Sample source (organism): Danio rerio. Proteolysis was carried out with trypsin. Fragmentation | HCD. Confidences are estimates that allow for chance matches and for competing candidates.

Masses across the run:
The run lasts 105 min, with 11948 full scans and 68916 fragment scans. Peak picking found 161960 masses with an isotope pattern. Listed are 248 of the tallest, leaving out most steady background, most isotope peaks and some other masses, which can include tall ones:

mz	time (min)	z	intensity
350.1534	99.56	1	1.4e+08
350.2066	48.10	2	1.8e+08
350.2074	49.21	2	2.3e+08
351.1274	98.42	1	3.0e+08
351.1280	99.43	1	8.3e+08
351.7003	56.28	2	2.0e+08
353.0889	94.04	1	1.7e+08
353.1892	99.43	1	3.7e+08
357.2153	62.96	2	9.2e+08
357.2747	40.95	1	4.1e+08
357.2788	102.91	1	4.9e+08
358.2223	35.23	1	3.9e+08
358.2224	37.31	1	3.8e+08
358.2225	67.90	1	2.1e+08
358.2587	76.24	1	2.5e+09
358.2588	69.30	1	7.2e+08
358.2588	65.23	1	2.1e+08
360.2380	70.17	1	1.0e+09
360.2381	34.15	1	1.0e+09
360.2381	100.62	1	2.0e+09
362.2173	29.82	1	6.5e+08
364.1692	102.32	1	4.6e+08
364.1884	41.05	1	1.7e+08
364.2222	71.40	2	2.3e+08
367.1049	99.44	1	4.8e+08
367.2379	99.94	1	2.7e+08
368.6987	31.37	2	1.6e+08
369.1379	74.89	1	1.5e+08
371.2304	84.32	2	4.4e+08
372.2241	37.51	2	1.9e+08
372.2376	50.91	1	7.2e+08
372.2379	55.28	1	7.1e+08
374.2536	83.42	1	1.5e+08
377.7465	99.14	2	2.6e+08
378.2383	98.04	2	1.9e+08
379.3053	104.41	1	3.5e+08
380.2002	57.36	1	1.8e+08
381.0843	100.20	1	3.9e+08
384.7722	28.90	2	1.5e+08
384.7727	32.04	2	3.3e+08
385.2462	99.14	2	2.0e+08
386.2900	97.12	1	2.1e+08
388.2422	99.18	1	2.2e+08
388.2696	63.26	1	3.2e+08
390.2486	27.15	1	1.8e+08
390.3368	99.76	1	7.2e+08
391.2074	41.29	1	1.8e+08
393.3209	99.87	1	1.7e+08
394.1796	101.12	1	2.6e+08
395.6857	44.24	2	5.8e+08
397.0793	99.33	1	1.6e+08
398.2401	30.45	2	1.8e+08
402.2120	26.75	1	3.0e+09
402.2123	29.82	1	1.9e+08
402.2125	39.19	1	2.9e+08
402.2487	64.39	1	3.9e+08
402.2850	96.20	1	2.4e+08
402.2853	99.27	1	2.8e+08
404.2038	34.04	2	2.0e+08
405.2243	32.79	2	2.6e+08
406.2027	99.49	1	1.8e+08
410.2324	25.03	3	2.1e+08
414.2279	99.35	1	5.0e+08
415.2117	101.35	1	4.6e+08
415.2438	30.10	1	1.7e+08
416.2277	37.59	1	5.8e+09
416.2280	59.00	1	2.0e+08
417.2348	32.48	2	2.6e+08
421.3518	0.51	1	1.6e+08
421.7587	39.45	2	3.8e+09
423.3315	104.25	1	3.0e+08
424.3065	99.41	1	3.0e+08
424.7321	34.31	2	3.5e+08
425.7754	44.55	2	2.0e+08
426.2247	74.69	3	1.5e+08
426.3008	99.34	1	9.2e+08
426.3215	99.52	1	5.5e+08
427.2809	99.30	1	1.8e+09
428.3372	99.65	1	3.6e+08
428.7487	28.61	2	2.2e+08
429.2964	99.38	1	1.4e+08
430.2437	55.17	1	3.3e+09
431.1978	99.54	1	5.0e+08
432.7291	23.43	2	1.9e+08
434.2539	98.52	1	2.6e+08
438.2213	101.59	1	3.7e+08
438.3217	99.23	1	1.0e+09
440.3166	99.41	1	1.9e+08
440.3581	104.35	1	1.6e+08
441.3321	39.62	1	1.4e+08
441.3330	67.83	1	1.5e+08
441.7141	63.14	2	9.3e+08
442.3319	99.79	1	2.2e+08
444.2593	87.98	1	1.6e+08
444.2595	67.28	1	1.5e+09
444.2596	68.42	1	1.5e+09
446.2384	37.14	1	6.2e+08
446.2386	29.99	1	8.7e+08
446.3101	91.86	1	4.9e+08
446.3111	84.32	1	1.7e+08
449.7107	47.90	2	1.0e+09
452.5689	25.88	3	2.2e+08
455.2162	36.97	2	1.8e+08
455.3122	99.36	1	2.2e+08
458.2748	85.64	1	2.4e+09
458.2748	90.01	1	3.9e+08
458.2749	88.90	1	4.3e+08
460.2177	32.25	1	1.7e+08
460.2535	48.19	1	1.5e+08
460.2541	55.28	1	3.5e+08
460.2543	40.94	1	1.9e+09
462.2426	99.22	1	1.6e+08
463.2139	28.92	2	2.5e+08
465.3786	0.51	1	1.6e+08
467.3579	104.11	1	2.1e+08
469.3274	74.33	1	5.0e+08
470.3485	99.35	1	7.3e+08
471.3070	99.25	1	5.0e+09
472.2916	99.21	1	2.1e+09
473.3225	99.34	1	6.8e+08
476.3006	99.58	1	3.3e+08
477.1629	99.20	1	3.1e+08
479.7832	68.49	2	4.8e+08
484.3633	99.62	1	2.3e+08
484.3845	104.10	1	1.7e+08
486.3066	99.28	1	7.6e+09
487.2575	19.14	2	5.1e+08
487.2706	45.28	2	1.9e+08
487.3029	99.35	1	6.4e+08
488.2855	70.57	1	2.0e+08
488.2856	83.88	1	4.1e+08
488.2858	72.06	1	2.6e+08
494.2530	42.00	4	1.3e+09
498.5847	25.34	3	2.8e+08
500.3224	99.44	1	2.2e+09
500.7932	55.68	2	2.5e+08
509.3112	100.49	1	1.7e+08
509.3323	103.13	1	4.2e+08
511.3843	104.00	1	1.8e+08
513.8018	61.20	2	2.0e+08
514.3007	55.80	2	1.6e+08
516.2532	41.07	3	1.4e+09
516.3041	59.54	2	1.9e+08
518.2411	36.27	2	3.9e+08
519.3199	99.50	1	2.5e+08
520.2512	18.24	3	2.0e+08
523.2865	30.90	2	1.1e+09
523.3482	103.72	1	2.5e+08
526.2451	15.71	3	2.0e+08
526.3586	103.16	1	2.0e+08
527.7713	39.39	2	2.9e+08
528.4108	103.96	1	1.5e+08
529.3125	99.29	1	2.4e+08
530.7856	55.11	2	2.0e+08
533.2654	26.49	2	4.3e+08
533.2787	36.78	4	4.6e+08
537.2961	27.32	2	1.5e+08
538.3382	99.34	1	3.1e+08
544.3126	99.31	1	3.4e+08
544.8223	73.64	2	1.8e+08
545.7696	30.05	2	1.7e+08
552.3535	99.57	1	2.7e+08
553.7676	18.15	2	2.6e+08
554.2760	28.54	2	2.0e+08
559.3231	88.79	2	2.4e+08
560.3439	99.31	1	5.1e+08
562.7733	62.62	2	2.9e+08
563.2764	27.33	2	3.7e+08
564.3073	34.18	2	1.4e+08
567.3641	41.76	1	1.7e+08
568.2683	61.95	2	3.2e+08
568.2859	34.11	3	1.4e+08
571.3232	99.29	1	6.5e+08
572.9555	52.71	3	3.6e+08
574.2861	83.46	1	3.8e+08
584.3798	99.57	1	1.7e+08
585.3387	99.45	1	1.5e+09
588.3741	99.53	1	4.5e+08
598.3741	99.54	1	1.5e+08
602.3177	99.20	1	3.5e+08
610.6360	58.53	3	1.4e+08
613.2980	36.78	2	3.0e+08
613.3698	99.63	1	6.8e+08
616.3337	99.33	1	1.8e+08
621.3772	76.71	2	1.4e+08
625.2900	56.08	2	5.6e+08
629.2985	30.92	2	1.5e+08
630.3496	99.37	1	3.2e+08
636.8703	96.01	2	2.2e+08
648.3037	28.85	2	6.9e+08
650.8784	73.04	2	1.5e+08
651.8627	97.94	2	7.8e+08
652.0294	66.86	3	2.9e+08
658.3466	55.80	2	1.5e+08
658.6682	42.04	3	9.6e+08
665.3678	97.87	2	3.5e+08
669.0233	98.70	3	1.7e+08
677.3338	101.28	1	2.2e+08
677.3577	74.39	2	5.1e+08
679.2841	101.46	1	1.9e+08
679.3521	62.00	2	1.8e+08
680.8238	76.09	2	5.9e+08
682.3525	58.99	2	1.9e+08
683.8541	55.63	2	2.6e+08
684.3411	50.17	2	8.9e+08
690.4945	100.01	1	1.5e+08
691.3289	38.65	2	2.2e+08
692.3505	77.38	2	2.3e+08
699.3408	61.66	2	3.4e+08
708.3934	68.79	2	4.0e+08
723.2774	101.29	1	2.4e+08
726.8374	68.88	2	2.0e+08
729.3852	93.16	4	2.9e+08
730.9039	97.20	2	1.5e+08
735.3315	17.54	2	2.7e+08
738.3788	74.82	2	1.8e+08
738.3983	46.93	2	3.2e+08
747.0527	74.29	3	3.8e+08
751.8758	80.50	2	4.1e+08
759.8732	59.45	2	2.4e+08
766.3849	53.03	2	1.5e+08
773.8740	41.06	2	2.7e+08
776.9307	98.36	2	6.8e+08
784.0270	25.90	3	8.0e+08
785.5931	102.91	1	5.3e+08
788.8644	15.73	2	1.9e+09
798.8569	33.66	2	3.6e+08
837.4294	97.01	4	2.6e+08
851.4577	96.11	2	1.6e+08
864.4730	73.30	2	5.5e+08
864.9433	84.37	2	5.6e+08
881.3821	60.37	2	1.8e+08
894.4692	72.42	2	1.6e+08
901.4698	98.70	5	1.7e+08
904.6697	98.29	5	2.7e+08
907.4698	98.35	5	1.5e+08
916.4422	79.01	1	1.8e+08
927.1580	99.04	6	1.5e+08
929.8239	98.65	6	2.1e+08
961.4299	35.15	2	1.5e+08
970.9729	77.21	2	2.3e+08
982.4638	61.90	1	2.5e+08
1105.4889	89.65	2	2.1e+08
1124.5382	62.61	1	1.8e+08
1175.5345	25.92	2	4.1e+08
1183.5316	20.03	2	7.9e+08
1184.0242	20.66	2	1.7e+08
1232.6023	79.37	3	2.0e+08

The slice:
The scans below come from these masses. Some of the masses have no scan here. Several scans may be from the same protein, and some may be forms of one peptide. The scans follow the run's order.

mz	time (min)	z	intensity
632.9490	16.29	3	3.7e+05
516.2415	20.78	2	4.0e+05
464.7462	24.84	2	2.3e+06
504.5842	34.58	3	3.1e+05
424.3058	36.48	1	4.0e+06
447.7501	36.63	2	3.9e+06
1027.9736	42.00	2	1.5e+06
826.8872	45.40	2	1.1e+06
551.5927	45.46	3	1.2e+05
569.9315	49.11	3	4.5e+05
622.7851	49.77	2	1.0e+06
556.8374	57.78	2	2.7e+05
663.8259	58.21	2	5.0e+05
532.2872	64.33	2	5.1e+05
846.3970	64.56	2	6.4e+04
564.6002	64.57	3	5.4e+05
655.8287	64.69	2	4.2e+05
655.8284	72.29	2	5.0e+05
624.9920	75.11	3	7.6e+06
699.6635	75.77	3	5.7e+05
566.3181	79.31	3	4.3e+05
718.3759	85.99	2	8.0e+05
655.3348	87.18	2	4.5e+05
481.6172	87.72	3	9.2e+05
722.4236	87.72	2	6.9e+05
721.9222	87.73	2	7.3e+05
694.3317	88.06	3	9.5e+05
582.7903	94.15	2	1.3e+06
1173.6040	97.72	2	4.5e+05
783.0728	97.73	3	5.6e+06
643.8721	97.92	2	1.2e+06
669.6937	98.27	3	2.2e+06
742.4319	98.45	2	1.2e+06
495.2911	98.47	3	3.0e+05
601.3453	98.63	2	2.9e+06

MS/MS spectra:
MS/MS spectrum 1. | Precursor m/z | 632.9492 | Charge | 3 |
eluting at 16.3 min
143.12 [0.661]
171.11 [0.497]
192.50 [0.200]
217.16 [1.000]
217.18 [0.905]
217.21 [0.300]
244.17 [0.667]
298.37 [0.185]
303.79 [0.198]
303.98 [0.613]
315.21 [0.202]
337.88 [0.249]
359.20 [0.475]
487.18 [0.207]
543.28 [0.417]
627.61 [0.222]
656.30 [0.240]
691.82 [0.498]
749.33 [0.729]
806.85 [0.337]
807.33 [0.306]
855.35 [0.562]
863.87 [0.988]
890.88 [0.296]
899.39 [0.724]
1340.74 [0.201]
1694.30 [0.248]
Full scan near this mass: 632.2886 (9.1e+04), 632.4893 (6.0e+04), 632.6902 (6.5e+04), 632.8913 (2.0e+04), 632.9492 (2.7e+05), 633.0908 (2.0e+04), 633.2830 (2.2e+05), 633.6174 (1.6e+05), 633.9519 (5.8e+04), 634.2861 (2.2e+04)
Peptide call: VANDDAANHNQETSDAPK (high)
Fragment assignments: [(244.17, "y2+"), (315.21, "y3+"), (656.30, "y12++"), (691.82, "y13++"), (749.33, "y14++"), (806.85, "y15++"), (863.87, "y16++"), (899.39, "y17++"), (171.11, "b2+"), (855.35, "y16-NH3++"), (890.88, "y17-NH3++"), (143.12, "a2+")]

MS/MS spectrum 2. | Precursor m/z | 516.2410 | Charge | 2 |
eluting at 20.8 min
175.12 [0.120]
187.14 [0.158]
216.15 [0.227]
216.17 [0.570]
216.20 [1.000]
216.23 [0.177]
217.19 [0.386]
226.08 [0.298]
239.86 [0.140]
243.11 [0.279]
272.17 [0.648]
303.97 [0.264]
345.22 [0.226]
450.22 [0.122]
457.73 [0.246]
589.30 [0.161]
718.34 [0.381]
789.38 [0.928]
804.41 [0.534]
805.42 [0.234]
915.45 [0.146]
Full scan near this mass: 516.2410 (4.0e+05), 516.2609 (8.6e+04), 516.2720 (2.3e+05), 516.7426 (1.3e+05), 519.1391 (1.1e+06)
Peptide call: NQAEEDLGR (very high)
Fragment assignments: [(175.12, "y1+"), (345.22, "y3+"), (589.30, "y5+"), (718.34, "y6+"), (789.38, "y7+"), (243.11, "b2+"), (450.22, "y8-H2O++"), (226.08, "b2-NH3+")]

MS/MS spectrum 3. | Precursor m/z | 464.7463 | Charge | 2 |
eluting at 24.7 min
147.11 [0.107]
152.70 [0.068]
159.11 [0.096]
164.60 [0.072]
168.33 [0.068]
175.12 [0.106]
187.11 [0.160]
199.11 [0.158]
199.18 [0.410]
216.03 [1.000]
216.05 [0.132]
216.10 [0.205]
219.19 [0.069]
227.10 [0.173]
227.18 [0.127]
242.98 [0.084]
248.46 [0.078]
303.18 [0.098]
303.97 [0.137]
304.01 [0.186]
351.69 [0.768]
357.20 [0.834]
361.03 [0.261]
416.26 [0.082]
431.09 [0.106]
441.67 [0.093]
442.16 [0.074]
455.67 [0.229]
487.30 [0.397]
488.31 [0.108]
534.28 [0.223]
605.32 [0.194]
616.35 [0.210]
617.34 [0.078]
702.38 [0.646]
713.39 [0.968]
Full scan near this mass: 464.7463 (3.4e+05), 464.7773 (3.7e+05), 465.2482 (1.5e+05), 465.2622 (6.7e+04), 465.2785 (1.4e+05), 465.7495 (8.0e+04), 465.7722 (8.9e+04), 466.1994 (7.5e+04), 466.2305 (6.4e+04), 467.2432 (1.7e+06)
Peptide call: TNPEAIAGR (very high)
Fragment assignments: [(175.12, "y1+"), (303.18, "y3+"), (416.26, "y4+"), (487.30, "y5+"), (616.35, "y6+"), (713.39, "y7+"), (357.20, "y7++"), (216.10, "b2+")]

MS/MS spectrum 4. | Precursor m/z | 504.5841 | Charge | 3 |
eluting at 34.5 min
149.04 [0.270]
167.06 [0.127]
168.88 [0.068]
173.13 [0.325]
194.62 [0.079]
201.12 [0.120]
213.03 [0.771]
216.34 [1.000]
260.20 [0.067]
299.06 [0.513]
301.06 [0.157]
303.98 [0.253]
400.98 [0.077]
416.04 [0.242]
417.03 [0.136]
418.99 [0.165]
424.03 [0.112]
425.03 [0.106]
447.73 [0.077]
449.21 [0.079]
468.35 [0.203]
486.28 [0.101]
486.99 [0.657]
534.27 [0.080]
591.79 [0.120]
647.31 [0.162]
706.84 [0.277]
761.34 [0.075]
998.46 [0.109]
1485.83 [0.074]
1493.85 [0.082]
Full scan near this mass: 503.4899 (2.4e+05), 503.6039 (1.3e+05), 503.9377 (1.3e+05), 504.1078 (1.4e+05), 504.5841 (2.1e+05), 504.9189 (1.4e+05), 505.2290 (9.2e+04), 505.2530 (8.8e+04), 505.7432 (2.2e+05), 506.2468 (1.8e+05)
Peptide call: VTEALTHEGYTYK (high)
Fragment assignments: [(449.21, "y7++"), (998.46, "y8+"), (591.79, "y10++"), (706.84, "y12++"), (201.12, "b2+"), (647.31, "y11-H2O++"), (173.13, "a2+")]

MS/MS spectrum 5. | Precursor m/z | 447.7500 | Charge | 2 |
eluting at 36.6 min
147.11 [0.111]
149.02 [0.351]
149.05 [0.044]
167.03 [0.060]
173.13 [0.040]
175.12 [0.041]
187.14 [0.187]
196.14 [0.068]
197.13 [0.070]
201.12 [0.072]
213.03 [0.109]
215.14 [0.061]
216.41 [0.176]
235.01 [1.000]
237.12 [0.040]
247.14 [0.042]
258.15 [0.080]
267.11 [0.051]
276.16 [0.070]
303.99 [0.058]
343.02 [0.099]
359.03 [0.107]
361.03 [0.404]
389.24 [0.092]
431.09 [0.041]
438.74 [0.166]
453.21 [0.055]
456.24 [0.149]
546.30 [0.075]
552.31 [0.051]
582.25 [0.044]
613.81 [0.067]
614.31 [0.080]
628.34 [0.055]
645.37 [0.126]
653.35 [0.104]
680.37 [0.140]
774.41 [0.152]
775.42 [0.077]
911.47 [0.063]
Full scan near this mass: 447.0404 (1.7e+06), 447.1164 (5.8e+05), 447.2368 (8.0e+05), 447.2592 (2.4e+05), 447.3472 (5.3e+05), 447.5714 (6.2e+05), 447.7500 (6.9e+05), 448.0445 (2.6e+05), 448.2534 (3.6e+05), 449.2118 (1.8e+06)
Peptide call: QLTYLEK (high)
Fragment assignments: [(147.11, "y1+"), (276.16, "y2+"), (389.24, "y3+"), (552.31, "y4+"), (653.35, "y5+"), (258.15, "y2-H2O+"), (438.74, "p-H2O++")]
Further peaks fit a co-eluting peptide: IDSIHEVVNTGR/3 at m/z 447.24, with y1+ 175.12, y5+ 546.30, y6+ 645.37, y7+ 774.41, y8+ 911.47

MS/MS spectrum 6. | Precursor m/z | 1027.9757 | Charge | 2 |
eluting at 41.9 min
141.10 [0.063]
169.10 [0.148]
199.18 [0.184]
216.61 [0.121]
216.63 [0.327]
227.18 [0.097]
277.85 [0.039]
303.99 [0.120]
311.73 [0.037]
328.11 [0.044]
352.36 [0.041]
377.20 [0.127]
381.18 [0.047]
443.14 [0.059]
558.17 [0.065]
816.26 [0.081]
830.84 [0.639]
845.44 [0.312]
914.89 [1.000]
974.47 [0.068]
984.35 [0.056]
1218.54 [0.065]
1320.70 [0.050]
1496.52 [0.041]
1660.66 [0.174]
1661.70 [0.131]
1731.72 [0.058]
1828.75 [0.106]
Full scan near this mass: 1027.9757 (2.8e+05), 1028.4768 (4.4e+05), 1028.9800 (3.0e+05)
Peptide call: IIPAPDDDDEEPSGQVTEK (high)
Fragment assignments: [(377.20, "y3+"), (845.44, "y8+"), (974.47, "y9+"), (1218.54, "y11+"), (830.84, "y15++"), (1731.72, "y16+"), (914.89, "y17++"), (227.18, "b2+"), (199.18, "a2+"), (141.10, "int. PA-CO"), (169.10, "int. PA"), (328.11, "int. PDD"), (381.18, "int. PAPD"), (443.14, "int. PDDD"), (558.17, "int. PDDDD")]

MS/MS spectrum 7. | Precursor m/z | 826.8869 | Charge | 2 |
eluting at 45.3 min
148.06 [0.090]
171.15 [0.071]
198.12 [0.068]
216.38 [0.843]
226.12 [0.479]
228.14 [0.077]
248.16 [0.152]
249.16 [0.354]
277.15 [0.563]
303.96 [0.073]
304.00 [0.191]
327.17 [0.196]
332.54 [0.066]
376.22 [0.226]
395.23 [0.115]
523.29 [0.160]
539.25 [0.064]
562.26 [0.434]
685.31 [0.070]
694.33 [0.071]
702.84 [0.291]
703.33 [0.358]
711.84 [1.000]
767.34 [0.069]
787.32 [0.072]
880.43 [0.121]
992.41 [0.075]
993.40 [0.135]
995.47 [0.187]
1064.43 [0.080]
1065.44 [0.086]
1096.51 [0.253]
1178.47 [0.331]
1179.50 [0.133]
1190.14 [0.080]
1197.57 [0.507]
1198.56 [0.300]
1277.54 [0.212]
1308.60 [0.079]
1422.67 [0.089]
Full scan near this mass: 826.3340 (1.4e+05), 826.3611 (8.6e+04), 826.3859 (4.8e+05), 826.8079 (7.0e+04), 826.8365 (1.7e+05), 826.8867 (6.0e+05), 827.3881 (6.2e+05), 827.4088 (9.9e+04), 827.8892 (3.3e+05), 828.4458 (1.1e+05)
Peptide call: ETPQTTDEEVGAFTK (very high)
Fragment assignments: [(248.16, "y2+"), (395.23, "y3+"), (523.29, "y5+"), (880.43, "y8+"), (995.47, "y9+"), (1096.51, "y10+"), (1197.57, "y11+"), (1422.67, "y13+"), (711.84, "y13++"), (1308.60, "y12-NH3+"), (702.84, "y13-H2O++"), (703.33, "y13-NH3++"), (539.25, "b5-H2O+"), (327.17, "int. TPQ")]

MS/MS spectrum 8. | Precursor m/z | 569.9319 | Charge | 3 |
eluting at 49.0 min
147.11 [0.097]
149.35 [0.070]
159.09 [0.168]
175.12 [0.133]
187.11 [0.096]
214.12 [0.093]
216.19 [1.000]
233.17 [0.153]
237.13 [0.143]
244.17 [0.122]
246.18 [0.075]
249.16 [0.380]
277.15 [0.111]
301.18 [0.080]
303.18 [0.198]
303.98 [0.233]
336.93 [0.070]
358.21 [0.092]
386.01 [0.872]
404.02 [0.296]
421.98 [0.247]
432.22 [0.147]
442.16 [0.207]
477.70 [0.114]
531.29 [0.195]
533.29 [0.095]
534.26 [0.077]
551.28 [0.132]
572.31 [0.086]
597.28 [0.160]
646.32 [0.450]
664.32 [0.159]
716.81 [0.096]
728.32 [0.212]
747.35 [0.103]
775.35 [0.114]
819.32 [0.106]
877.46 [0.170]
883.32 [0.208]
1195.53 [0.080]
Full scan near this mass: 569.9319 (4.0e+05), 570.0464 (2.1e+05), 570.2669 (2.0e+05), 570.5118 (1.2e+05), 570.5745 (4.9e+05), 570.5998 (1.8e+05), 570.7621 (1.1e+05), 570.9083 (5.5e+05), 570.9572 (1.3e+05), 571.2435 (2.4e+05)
Peptide call: YIVHSM(ox)WEDVEQR (very high)
Fragment assignments: [(175.12, "y1+"), (303.18, "y2+"), (432.22, "y3+"), (531.29, "y4+"), (646.32, "y5+"), (775.35, "y6+"), (277.15, "b2+"), (747.35, "b6+"), (358.21, "b3-H2O+"), (249.16, "a2+"), (159.09, "imm(W)")]

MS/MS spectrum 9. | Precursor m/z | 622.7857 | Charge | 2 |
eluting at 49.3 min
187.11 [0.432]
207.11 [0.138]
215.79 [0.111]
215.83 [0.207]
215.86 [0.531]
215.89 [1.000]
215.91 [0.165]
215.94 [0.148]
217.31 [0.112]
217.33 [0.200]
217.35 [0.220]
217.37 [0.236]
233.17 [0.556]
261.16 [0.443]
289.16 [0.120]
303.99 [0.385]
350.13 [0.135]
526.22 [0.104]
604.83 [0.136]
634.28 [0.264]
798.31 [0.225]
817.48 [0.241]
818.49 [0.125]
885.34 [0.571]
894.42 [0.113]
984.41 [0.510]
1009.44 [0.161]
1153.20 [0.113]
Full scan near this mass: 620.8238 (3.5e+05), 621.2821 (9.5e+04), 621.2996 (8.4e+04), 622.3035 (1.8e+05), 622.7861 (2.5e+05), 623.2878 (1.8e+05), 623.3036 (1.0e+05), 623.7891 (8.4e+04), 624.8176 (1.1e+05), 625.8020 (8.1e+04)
Peptide call: YADFITEDNR as its M+1 isotope (moderate)
Fragment assignments: [(289.16, "y2+"), (634.28, "y5+"), (894.42, "y7+"), (1009.44, "y8+"), (350.13, "b3+"), (207.11, "a2+")]

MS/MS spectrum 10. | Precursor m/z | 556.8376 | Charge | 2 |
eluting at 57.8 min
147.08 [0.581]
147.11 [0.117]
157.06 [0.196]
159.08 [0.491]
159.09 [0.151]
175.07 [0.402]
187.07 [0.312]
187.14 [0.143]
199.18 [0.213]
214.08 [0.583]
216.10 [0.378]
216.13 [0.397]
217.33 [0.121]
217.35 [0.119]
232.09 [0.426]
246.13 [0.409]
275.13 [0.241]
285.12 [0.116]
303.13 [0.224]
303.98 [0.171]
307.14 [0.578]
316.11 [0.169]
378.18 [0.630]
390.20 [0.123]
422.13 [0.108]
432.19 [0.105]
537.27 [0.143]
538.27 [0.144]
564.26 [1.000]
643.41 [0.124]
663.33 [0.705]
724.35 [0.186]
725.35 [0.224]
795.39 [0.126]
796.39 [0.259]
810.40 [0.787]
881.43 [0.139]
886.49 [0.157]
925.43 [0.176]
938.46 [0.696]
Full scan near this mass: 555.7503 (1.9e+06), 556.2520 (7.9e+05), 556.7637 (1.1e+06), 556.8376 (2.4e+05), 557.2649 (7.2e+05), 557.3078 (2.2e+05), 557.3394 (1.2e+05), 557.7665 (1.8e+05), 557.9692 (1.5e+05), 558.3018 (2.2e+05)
Peptide call: LLDQGAVLVGK (low)
Fragment assignments: [(147.11, "y1+"), (643.41, "y7+"), (886.49, "y9+"), (199.18, "a2+")]
Further peaks fit a co-eluting peptide: SSGAFVWAC(cam)K/2 at m/z 556.76, with b2+ 175.07, b3+ 232.09, b4+ 303.13, y2+ 307.14, y3+ 378.18, y4+ 564.26, y5+ 663.33, y6+ 810.40, y7+ 881.43, y8+ 938.46

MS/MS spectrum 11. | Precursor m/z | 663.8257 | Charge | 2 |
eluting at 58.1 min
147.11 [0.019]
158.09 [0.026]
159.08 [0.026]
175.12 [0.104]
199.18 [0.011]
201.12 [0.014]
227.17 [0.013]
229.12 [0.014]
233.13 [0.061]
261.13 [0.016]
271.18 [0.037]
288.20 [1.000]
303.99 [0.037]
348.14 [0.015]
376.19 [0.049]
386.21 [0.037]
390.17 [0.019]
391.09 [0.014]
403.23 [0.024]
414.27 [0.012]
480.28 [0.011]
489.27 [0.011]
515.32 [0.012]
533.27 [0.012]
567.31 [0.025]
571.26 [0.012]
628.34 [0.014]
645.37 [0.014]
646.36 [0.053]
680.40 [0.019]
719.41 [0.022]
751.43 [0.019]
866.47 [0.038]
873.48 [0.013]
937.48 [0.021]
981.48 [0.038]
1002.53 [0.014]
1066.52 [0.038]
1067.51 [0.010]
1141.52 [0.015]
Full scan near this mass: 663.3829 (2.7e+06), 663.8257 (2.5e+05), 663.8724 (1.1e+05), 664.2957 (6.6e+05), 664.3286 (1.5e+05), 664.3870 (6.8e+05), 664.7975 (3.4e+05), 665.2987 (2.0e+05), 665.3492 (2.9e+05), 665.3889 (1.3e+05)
Peptide call: M(ox)IEAM(ox)GFTGPLK (high)
Fragment assignments: [(147.11, "y1+"), (414.27, "y4+"), (515.32, "y5+"), (719.41, "y7+"), (937.48, "y9+"), (1066.52, "y10+"), (261.13, "b2+"), (390.17, "b3+"), (873.48, "y9-CH4SO+"), (233.13, "a2+")]
Further peaks fit a co-eluting peptide: DAC(cam)DDALSAYVK/2 at m/z 664.30, with y4+ 480.28, y5+ 567.31, y7+ 751.43, y9+ 981.48, y10+ 1141.52

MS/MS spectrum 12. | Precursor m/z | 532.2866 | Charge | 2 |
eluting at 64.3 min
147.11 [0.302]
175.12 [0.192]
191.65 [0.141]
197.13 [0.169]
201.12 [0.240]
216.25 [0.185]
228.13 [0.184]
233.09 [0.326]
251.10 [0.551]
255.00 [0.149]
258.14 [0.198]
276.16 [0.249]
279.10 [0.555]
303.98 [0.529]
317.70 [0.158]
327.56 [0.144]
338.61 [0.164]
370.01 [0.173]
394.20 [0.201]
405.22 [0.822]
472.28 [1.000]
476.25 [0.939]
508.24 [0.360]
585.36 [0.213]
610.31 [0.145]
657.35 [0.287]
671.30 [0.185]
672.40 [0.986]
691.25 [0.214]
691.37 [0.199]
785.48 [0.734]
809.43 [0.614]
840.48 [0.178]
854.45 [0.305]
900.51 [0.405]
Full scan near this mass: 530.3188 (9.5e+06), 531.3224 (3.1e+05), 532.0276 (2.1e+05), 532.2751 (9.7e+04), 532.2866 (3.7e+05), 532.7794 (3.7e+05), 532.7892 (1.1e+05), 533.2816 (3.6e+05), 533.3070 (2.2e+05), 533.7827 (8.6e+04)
Peptide call: YDISLPVEK (very high)
Fragment assignments: [(147.11, "y1+"), (276.16, "y2+"), (472.28, "y4+"), (585.36, "y5+"), (672.40, "y6+"), (785.48, "y7+"), (900.51, "y8+"), (279.10, "b2+"), (258.14, "y2-H2O+"), (251.10, "a2+"), (197.13, "int. PV"), (201.12, "int. IS")]

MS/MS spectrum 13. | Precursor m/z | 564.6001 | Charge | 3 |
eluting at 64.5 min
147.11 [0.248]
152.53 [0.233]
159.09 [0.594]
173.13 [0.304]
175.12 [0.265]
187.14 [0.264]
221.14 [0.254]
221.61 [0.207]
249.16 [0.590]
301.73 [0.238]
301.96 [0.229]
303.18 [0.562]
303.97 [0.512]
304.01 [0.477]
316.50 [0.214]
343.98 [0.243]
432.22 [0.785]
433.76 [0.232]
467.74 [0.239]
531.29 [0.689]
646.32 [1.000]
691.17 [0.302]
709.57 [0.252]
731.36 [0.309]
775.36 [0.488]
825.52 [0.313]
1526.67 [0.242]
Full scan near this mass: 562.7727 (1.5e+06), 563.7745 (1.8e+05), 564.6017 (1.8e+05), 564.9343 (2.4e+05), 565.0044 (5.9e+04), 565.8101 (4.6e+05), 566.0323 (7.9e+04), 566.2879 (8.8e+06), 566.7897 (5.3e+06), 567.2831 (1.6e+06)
Relative to scan 8, the neutral mass is about 16.00 Da lighter. The peaks in common include scan 8's y1+, y2+, y3+, y4+, y5+ and y6+. Moved by the same mass: that scan's b6+ to 731.36.
Peptide call: YIVHSMWEDVEQR (very high)
Fragment assignments: [(175.12, "y1+"), (303.18, "y2+"), (432.22, "y3+"), (531.29, "y4+"), (646.32, "y5+"), (775.36, "y6+"), (731.36, "b6+"), (249.16, "a2+"), (159.09, "imm(W)")]

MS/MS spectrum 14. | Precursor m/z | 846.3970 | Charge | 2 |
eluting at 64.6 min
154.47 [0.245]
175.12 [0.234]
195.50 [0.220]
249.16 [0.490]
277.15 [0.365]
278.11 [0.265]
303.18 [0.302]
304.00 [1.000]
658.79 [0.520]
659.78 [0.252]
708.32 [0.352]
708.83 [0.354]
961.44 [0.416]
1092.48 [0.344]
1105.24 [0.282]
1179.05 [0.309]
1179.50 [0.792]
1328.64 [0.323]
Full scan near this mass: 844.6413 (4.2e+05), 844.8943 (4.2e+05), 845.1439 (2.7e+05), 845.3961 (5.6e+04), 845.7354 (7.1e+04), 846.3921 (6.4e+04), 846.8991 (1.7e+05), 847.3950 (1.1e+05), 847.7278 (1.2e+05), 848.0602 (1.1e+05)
Compared with scan 8, this peptide measures about 15.99 Da lighter. The peaks in common include scan 8's b2+, y1+ and y2+.
Peptide call: YIVHSMWEDVEQR (very high)
Fragment assignments: [(175.12, "y1+"), (303.18, "y2+"), (961.44, "y7+"), (1092.48, "y8+"), (1179.50, "y9+"), (658.79, "y10++"), (708.32, "y11++"), (277.15, "b2+"), (249.16, "a2+"), (708.83, "y11++ 13C")]

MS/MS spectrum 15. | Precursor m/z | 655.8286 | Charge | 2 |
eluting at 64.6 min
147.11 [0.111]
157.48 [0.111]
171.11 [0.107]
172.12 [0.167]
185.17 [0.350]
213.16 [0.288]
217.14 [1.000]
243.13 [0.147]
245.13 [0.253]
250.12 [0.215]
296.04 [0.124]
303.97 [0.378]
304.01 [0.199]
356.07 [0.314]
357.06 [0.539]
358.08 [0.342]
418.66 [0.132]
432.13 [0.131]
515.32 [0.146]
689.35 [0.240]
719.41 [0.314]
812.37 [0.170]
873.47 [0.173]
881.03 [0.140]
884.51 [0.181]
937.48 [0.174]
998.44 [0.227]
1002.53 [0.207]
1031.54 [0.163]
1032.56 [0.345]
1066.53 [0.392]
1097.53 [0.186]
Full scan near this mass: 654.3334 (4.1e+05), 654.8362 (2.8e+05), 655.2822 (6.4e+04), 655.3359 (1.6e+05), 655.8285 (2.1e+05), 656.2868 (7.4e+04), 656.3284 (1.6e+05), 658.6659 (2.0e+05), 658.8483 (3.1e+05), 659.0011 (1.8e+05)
Compared with scan 11, the neutral mass is about 15.99 Da lighter. Shared peaks include scan 11's y1+, y5+, y7+, y9+ and y10+. Moved by the same mass: that scan's b2+ to 245.13.
Peptide call: MIEAM(ox)GFTGPLK (high)
Fragment assignments: [(147.11, "y1+"), (515.32, "y5+"), (719.41, "y7+"), (937.48, "y9+"), (1066.53, "y10+"), (245.13, "b2+"), (1002.53, "y10-CH4SO+"), (217.14, "a2+")]

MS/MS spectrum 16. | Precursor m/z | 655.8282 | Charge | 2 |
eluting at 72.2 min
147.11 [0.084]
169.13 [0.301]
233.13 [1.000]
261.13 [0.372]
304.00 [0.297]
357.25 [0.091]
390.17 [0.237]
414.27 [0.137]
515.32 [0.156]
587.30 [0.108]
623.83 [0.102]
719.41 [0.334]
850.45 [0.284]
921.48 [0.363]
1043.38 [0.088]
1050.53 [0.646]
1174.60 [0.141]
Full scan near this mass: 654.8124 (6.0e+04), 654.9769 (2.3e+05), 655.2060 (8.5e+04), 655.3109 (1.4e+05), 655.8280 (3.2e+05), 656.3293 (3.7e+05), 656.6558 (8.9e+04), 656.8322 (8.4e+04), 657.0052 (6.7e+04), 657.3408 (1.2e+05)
Same precursor as scan 15, but 8 min later. A modification may sit on another residue here, which would move the fragments between the two sites. Recurring here: scan 15's y1+, y5+ and y7+.
Peptide call: M(ox)IEAMGFTGPLK (very high)
Fragment assignments: [(147.11, "y1+"), (357.25, "y3+"), (414.27, "y4+"), (515.32, "y5+"), (719.41, "y7+"), (850.45, "y8+"), (921.48, "y9+"), (1050.53, "y10+"), (261.13, "b2+"), (390.17, "b3+"), (233.13, "a2+"), (623.83, "p-CH4SO++")]

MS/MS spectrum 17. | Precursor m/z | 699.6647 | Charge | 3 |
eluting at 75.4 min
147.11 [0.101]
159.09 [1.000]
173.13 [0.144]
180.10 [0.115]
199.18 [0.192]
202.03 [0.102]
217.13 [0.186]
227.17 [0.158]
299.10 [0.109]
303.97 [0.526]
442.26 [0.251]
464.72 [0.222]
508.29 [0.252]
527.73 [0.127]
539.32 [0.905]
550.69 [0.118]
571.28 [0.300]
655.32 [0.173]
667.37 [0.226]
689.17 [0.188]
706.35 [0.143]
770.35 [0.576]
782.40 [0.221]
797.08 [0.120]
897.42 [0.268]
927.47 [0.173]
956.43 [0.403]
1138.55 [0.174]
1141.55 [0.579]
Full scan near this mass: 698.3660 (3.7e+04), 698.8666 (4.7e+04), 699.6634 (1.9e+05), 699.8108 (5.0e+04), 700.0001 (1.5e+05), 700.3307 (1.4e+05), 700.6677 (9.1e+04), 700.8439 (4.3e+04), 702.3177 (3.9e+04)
Peptide call: HGITVM(ox)DWPFDDGAPPPTK (very high)
Fragment assignments: [(147.11, "y1+"), (442.26, "y4+"), (539.32, "y5+"), (667.37, "y7+"), (782.40, "y8+"), (897.42, "y9+"), (1141.55, "y11+"), (571.28, "y11++"), (508.29, "b5+"), (655.32, "b6+"), (770.35, "b7+"), (956.43, "b8+"), (706.35, "b7-CH4SO+"), (159.09, "imm(W)")]

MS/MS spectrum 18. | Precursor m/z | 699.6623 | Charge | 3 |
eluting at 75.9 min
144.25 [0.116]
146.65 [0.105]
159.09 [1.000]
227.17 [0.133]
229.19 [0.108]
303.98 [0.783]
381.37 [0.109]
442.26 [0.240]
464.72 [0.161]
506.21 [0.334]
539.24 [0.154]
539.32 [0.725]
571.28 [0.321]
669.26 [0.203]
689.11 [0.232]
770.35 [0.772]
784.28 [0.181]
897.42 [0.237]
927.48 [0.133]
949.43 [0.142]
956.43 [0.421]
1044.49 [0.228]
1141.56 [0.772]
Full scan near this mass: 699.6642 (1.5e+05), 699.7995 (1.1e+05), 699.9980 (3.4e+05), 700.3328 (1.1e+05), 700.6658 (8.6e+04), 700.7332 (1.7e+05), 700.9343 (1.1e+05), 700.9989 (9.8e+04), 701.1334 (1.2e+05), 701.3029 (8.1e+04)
The same precursor as scan 17. The peaks in common include scan 17's b7+, b8+, y4+, y5+, y9+, y11+ and y11++.
Peptide call: HGITVM(ox)DWPFDDGAPPPTK (high)
Fragment assignments: [(442.26, "y4+"), (539.32, "y5+"), (897.42, "y9+"), (1044.49, "y10+"), (1141.56, "y11+"), (571.28, "y11++"), (770.35, "b7+"), (956.43, "b8+"), (159.09, "imm(W)")]

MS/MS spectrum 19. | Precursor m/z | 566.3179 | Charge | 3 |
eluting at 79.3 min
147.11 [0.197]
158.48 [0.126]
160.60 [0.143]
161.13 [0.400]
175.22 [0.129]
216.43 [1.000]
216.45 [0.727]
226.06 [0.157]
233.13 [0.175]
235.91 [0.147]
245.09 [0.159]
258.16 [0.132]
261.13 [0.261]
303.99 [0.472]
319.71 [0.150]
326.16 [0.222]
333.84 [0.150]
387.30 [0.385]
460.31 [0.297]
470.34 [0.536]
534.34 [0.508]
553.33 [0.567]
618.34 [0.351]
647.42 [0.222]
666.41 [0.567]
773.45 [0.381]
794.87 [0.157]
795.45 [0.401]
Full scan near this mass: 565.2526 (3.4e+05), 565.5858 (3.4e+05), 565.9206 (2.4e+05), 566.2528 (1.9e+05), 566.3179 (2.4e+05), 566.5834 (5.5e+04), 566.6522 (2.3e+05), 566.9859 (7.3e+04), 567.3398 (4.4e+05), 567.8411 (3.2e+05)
Peptide call: WRPLLEENAQSILK (high)
Fragment assignments: [(147.11, "y1+"), (460.31, "y4+"), (773.45, "y7+"), (553.33, "b4+"), (666.41, "b5+"), (795.45, "b6+"), (326.16, "b2-NH3+")]

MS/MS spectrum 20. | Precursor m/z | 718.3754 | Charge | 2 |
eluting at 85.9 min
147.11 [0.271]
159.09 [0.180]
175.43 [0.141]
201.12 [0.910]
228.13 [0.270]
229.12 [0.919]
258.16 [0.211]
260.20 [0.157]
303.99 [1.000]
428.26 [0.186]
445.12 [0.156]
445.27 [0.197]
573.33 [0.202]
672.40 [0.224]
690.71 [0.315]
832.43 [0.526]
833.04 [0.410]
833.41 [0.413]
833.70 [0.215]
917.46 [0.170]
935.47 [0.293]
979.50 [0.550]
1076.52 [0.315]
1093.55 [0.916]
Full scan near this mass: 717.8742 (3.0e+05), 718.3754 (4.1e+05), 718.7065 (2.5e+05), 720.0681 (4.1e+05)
Peptide call: DLINFC(cam)VQNAIK as its M+1 isotope (very high)
Fragment assignments: [(147.11, "y1+"), (260.20, "y2+"), (445.27, "y4+"), (573.33, "y5+"), (672.40, "y6+"), (832.43, "y7+"), (979.50, "y8+"), (1093.55, "y9+"), (229.12, "b2+"), (1076.52, "y9-NH3+"), (201.12, "a2+"), (228.13, "int. IN")]

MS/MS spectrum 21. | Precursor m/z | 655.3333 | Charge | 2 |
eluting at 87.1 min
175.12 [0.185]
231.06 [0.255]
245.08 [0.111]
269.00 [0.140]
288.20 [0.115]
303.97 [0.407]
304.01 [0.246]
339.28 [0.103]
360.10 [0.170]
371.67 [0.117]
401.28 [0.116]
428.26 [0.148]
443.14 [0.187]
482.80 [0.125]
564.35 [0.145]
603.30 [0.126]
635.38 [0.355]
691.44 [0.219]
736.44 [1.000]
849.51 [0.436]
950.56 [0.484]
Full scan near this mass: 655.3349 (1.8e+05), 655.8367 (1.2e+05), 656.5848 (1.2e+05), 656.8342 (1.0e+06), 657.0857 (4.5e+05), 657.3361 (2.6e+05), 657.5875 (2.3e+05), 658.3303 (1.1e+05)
Peptide call: DDETLTAYLLR (very high)
Fragment assignments: [(175.12, "y1+"), (288.20, "y2+"), (401.28, "y3+"), (564.35, "y4+"), (635.38, "y5+"), (736.44, "y6+"), (849.51, "y7+"), (950.56, "y8+"), (231.06, "b2+"), (360.10, "b3+"), (443.14, "b4-H2O+"), (245.08, "int. DE")]

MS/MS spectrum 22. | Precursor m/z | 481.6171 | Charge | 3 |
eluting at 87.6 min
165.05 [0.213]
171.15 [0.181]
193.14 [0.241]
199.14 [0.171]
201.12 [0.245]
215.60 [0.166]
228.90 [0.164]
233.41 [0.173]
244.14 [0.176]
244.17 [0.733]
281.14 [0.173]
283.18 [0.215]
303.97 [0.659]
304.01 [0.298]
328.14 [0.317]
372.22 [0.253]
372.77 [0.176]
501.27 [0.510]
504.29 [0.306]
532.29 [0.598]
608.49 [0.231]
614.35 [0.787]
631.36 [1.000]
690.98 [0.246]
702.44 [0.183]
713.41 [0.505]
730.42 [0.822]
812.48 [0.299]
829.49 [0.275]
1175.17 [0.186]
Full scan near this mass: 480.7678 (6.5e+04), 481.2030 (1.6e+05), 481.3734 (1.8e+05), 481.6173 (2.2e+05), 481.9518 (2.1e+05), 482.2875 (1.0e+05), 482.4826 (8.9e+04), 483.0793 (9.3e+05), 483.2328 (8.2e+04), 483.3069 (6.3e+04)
Peptide call: RDFIVVVLEGAPK (very high)
Fragment assignments: [(244.17, "y2+"), (372.22, "y4+"), (501.27, "y5+"), (614.35, "y6+"), (713.41, "y7+"), (812.48, "y8+"), (532.29, "b4+"), (631.36, "b5+"), (730.42, "b6+"), (829.49, "b7+"), (244.14, "a2+"), (504.29, "a4+"), (171.15, "int. VV-CO"), (199.14, "int. VV")]

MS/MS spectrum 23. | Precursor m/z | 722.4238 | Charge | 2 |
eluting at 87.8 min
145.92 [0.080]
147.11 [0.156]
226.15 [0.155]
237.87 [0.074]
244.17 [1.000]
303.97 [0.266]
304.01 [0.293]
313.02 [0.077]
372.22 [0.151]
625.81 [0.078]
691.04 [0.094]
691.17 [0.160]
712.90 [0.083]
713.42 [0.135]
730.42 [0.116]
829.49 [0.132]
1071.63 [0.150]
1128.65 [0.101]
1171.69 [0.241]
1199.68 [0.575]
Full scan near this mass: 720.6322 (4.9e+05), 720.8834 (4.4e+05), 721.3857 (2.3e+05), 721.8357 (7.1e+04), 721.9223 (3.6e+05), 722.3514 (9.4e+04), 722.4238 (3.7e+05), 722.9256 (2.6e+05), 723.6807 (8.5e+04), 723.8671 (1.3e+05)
Peptide call: RDFIVVVLEGAPK as its M+1 isotope (very high)
Fragment assignments: [(147.11, "y1+"), (244.17, "y2+"), (372.22, "y4+"), (713.42, "y7+"), (1171.69, "y11+"), (730.42, "b6+"), (829.49, "b7+"), (1071.63, "b9+"), (1128.65, "b10+"), (1199.68, "b11+"), (226.15, "y2-H2O+"), (712.90, "p-H2O++")]

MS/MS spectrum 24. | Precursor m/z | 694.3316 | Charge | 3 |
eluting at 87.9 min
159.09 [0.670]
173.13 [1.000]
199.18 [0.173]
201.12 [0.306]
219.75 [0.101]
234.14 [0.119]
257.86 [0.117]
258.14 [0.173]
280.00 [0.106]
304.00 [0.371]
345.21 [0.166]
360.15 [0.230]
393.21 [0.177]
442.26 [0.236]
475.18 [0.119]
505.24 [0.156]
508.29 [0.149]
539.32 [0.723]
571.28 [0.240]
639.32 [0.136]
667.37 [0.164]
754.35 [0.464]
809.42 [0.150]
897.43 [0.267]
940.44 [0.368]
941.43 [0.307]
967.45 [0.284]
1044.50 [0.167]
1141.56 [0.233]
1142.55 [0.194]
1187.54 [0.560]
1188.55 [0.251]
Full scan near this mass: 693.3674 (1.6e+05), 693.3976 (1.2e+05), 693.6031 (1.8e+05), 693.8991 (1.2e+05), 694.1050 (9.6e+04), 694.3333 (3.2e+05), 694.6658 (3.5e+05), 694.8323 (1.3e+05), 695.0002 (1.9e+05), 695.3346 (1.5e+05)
Relative to scan 18, the neutral mass is about 15.99 Da lighter. Shared peaks include that scan's y4+, y5+, y9+, y10+, y11+ and y11++. Moved by the same mass: that scan's b7+ to 754.35, b8+ to 940.44.
Peptide call: HGITVMDWPFDDGAPPPTK (very high)
Fragment assignments: [(345.21, "y3+"), (442.26, "y4+"), (539.32, "y5+"), (667.37, "y7+"), (897.43, "y9+"), (1044.50, "y10+"), (1141.56, "y11+"), (571.28, "y11++"), (508.29, "b5+"), (639.32, "b6+"), (754.35, "b7+"), (940.44, "b8+"), (173.13, "int. TV-CO"), (201.12, "int. TV"), (360.15, "int. PFD"), (393.21, "int. PPPT"), (159.09, "imm(W)")]

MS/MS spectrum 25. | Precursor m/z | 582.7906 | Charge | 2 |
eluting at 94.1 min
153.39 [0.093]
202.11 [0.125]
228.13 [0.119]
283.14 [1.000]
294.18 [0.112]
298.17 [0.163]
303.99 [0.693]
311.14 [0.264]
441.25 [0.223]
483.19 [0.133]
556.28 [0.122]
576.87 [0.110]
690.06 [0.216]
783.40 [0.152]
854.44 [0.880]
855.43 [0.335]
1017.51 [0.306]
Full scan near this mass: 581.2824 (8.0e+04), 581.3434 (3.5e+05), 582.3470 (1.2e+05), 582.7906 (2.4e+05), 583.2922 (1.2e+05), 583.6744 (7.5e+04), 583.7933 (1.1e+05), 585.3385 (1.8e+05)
Peptide call: FYANLDFFK (very high)
Fragment assignments: [(294.18, "y2+"), (441.25, "y3+"), (556.28, "y4+"), (783.40, "y6+"), (854.44, "y7+"), (1017.51, "y8+"), (311.14, "b2+"), (283.14, "a2+"), (228.13, "int. NL")]

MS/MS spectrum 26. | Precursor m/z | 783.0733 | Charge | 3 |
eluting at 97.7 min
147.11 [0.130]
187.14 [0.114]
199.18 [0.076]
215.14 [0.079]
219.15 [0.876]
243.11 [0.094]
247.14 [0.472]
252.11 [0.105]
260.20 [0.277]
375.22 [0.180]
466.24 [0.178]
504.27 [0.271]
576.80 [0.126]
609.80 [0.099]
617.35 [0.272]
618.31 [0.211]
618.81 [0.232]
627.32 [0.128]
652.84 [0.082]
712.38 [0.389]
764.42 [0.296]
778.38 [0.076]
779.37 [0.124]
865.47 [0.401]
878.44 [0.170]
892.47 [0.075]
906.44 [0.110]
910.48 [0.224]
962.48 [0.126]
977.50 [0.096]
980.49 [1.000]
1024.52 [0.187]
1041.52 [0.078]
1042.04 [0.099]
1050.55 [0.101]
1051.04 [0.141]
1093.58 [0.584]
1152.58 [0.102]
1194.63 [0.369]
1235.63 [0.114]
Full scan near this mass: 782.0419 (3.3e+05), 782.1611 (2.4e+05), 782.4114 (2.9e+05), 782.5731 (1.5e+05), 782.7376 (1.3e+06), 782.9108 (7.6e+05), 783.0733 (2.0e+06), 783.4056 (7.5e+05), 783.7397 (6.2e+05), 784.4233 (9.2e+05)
Peptide call: FVITHNPTNQTLDTFIEDLK as its M+1 isotope (very high)
Fragment assignments: [(147.11, "y1+"), (260.20, "y2+"), (375.22, "y3+"), (504.27, "y4+"), (617.35, "y5+"), (764.42, "y6+"), (865.47, "y7+"), (980.49, "y8+"), (1093.58, "y9+"), (1194.63, "y10+"), (247.14, "b2+"), (712.38, "b6+"), (910.48, "b8+"), (1024.52, "b9+"), (1152.58, "b10+"), (576.80, "b10++"), (627.32, "b11++"), (962.48, "y8-H2O+"), (652.84, "y11-H2O++"), (892.47, "b8-H2O+"), (1235.63, "b11-H2O+"), (618.31, "b11-H2O++"), (618.81, "b11-NH3++"), (977.50, "b17-H2O++"), (219.15, "a2+"), (187.14, "int. IT-CO"), (215.14, "int. IT"), (243.11, "int. NQ"), (252.11, "int. HN"), (466.24, "int. ITHN")]

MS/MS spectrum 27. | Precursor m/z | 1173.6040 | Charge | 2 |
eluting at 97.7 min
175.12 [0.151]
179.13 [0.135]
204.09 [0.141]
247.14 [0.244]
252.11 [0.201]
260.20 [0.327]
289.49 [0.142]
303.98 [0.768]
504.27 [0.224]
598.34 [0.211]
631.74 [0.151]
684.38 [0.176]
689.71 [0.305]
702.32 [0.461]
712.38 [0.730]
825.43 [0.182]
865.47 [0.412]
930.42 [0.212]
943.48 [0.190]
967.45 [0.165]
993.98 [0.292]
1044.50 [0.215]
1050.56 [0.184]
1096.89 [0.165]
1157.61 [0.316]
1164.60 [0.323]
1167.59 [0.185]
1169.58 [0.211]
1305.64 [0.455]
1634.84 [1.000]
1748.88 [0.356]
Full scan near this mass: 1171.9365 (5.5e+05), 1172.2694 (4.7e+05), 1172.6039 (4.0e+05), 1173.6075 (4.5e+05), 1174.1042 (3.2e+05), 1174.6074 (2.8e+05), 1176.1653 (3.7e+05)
Peptide call: FVITHNPTNQTLDTFIEDLK (high)
Fragment assignments: [(260.20, "y2+"), (504.27, "y4+"), (865.47, "y7+"), (1634.84, "y14+"), (1748.88, "y15+"), (943.48, "y16++"), (993.98, "y17++"), (247.14, "b2+"), (598.34, "b5+"), (712.38, "b6+"), (1305.64, "y11-NH3+"), (1164.60, "p-H2O++"), (252.11, "int. HN")]

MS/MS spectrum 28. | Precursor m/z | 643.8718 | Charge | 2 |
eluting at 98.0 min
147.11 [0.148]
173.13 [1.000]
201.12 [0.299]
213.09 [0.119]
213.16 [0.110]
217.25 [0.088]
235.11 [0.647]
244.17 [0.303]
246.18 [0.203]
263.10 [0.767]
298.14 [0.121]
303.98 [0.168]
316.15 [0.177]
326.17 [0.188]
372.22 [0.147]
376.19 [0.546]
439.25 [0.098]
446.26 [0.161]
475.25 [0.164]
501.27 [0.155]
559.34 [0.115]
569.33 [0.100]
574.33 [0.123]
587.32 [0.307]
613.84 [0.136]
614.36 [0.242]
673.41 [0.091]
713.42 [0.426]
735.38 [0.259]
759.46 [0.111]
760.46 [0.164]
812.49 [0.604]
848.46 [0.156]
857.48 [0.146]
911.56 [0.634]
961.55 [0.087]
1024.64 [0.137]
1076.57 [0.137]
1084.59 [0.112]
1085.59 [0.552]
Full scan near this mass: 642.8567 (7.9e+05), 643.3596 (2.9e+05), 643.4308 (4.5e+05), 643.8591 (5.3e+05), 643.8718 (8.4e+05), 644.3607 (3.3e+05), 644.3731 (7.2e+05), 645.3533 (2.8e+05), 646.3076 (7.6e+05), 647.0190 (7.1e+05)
Relative to scan 22, this peptide measures about 156.10 Da lighter. Recurring here: that scan's y2+, y4+, y5+, y6+, y7+ and y8+. Shifted by that mass: scan 22's b4+ to 376.19 (b3+ here), b5+ to 475.25 (b4+ here), b6+ to 574.33 (b5+ here).
Peptide call: DFIVVVLEGAPK (very high)
Fragment assignments: [(147.11, "y1+"), (244.17, "y2+"), (372.22, "y4+"), (501.27, "y5+"), (614.36, "y6+"), (713.42, "y7+"), (812.49, "y8+"), (911.56, "y9+"), (1024.64, "y10+"), (263.10, "b2+"), (376.19, "b3+"), (475.25, "b4+"), (574.33, "b5+"), (235.11, "a2+"), (213.16, "int. IV")]

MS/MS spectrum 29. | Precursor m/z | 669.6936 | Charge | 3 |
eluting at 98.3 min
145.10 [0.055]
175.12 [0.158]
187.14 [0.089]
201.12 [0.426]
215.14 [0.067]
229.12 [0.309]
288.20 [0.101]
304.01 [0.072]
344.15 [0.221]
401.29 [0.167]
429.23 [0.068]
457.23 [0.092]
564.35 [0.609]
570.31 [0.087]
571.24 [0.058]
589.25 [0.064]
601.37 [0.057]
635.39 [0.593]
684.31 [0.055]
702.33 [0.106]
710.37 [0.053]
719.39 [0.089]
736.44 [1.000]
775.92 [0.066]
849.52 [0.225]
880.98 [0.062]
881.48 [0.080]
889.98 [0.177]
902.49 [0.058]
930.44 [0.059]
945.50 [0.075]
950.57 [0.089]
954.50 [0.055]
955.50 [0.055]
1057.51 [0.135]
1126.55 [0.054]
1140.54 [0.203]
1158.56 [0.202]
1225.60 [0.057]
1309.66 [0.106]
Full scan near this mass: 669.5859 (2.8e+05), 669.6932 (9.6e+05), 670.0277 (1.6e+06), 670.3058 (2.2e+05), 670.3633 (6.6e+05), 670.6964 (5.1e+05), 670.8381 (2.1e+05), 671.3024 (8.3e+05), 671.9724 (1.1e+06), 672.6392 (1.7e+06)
Compared with scan 21, this peptide measures about 697.41 Da heavier. Shared peaks include scan 21's y1+, y2+, y3+, y4+, y5+, y6+, y7+ and y8+. Shifted by that mass: that scan's b3+ to 1057.51 (b9+ here).
Peptide call: VEDILKDDETLTAYLLR (very high)
Fragment assignments: [(175.12, "y1+"), (288.20, "y2+"), (401.29, "y3+"), (564.35, "y4+"), (635.39, "y5+"), (736.44, "y6+"), (849.52, "y7+"), (950.57, "y8+"), (1309.66, "y11+"), (719.39, "y12++"), (775.92, "y13++"), (889.98, "y15++"), (954.50, "y16++"), (229.12, "b2+"), (344.15, "b3+"), (457.23, "b4+"), (570.31, "b5+"), (1057.51, "b9+"), (1158.56, "b10+"), (710.37, "y12-H2O++"), (880.98, "y15-H2O++"), (945.50, "y16-H2O++"), (1140.54, "b10-H2O+"), (201.12, "a2+"), (429.23, "a4+"), (187.14, "int. TL-CO"), (215.14, "int. TL"), (881.48, "y15-H2O++ 13C")]

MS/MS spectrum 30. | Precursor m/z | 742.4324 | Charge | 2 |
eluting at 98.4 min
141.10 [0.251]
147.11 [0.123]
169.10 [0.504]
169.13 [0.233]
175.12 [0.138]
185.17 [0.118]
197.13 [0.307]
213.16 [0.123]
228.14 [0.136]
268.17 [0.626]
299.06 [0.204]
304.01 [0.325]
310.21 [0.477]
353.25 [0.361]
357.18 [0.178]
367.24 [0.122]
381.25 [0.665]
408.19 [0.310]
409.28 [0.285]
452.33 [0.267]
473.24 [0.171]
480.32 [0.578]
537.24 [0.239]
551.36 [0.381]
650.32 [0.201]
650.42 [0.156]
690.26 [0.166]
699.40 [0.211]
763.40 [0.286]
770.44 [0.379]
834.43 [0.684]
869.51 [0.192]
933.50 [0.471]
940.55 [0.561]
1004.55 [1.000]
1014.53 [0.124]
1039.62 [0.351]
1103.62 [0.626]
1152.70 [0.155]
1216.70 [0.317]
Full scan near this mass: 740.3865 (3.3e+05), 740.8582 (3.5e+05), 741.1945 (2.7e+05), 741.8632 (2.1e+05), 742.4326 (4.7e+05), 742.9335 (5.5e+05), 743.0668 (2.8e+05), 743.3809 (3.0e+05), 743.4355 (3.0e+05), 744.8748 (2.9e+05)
Peptide call: APVLVAVALIEGGM(ox)K (very high)
Fragment assignments: [(147.11, "y1+"), (408.19, "y4+"), (537.24, "y5+"), (650.32, "y6+"), (763.40, "y7+"), (834.43, "y8+"), (933.50, "y9+"), (1004.55, "y10+"), (1103.62, "y11+"), (1216.70, "y12+"), (169.10, "b2+"), (268.17, "b3+"), (381.25, "b4+"), (480.32, "b5+"), (551.36, "b6+"), (650.42, "b7+"), (473.24, "y5-CH4SO+"), (699.40, "y7-CH4SO+"), (770.44, "y8-CH4SO+"), (869.51, "y9-CH4SO+"), (940.55, "y10-CH4SO+"), (1039.62, "y11-CH4SO+"), (1152.70, "y12-CH4SO+"), (141.10, "a2+"), (353.25, "a4+"), (169.13, "int. PV-CO"), (185.17, "int. VL-CO"), (197.13, "int. PV"), (213.16, "int. VL"), (310.21, "int. PVL"), (357.18, "int. IEGG"), (409.28, "int. PVLV")]

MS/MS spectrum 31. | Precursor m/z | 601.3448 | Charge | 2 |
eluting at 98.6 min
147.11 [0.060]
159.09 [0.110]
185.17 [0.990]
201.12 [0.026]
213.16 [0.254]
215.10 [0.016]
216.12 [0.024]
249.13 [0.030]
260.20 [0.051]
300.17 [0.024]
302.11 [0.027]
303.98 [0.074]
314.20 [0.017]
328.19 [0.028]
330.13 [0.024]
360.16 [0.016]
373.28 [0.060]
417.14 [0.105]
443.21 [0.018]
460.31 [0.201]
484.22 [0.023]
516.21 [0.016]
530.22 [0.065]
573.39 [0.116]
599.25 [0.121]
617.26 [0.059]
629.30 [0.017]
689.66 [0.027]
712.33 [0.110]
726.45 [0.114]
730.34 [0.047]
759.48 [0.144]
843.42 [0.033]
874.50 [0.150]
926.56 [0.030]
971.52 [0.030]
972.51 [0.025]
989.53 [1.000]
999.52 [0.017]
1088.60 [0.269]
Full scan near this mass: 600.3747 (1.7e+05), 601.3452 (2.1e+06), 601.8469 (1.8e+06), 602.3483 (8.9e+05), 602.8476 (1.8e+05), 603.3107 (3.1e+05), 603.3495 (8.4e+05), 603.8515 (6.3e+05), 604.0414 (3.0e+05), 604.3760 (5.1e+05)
Peptide call: IVDDWISLLK (very high)
Fragment assignments: [(147.11, "y1+"), (260.20, "y2+"), (373.28, "y3+"), (460.31, "y4+"), (573.39, "y5+"), (759.48, "y6+"), (874.50, "y7+"), (989.53, "y8+"), (1088.60, "y9+"), (213.16, "b2+"), (328.19, "b3+"), (443.21, "b4+"), (971.52, "y8-H2O+"), (972.51, "y8-NH3+"), (185.17, "a2+"), (201.12, "int. IS"), (215.10, "int. VD"), (300.17, "int. WI"), (302.11, "int. DW"), (314.20, "int. ISL"), (330.13, "int. VDD"), (417.14, "int. DDW"), (516.21, "int. VDDW"), (530.22, "int. DDWI"), (159.09, "imm(W)")]

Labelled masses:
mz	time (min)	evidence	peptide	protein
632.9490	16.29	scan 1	VANDDAANHNQETSDAPK	bin1b
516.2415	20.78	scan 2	NQAEEDLGR	bin1b
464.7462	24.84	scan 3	TNPEAIAGR	abca4a
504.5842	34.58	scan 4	VTEALTHEGYTYK	d2hgdh
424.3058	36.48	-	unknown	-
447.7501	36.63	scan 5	QLTYLEK	ptp4a3b
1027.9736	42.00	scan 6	IIPAPDDDDEEPSGQVTEK	mgarpa
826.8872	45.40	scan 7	ETPQTTDEEVGAFTK	uqcc1
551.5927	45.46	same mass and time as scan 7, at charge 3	ETPQTTDEEVGAFTK	uqcc1
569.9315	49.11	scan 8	YIVHSM(ox)WEDVEQR	uqcc1
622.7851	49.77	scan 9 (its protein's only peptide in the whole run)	YADFITEDNR as its M+1 isotope (uncertain)	qrsl1, if the peptide is right (rests on one peptide)
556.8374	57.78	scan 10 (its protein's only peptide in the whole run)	LLDQGAVLVGK (uncertain)	qrsl1, if the peptide is right (rests on one peptide)
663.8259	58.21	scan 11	M(ox)IEAM(ox)GFTGPLK	uqcc1
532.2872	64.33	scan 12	YDISLPVEK	d2hgdh
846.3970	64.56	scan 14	YIVHSMWEDVEQR	uqcc1
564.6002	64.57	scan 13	YIVHSMWEDVEQR	uqcc1
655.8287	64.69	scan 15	MIEAM(ox)GFTGPLK	uqcc1
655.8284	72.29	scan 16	M(ox)IEAMGFTGPLK	uqcc1
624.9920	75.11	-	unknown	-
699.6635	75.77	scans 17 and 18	HGITVM(ox)DWPFDDGAPPPTK	ptp4a3b
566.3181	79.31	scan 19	WRPLLEENAQSILK	uqcc1
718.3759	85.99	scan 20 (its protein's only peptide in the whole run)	DLINFC(cam)VQNAIK as its M+1 isotope	si:ch211-286b5.5 (rests on one peptide)
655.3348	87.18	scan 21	DDETLTAYLLR	abca4a
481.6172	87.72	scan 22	RDFIVVVLEGAPK	mgarpa
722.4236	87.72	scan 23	RDFIVVVLEGAPK as its M+1 isotope	mgarpa
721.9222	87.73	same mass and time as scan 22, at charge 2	RDFIVVVLEGAPK	mgarpa
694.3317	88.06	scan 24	HGITVMDWPFDDGAPPPTK	ptp4a3b
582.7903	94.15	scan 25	FYANLDFFK	abca4a
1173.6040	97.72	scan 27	FVITHNPTNQTLDTFIEDLK	ptp4a3b
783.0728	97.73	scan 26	FVITHNPTNQTLDTFIEDLK as its M+1 isotope	ptp4a3b
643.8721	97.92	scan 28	DFIVVVLEGAPK	mgarpa
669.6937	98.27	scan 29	VEDILKDDETLTAYLLR	abca4a
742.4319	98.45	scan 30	APVLVAVALIEGGM(ox)K	ptp4a3b
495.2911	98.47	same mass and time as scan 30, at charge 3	APVLVAVALIEGGM(ox)K	ptp4a3b
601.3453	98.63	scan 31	IVDDWISLLK	ptp4a3b

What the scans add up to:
- Scans 1 and 2: 2 peptides of Myc box-dependent-interacting protein 1b isoform X2 (bin1b, A0A8M3B064). These scans cover residues 214-222 and 286-303 of its 565 residues.
- Scans 3, 21, 25 and 29: 4 peptides of ATP-binding cassette, sub-family A (ABC1), member 4a (abca4a, Q6GML4). These scans cover residues 141-149, 153-169 and 244-252 of its 280 residues.
- Scans 4 and 12: 2 peptides of D-2-hydroxyglutarate dehydrogenase, mitochondrial (d2hgdh, A1L258). These scans cover residues 400-421 of its 533 residues.
- Scans 5, 17, 18, 24, 26, 27, 30 and 31: 5 peptides of Protein tyrosine phosphatase 4A3b (ptp4a3b, E7FA22). These scans cover residues 19-38, 61-89, 111-125 and 145-151 of its 173 residues.
- Scans 6, 22, 23 and 28: 3 peptides of Si:ch211-235e9.8 (mgarpa, E7F5B6). These scans cover residues 607-619 and 636-654 of its 658 residues.
- Scans 7, 8, 11, 13, 14, 15, 16 and 19: 4 peptides of Ubiquinol-cytochrome-c reductase complex assembly factor 1 (uqcc1, Q08CE4). These scans cover residues 68-94, 161-173 and 262-275 of its 286 residues.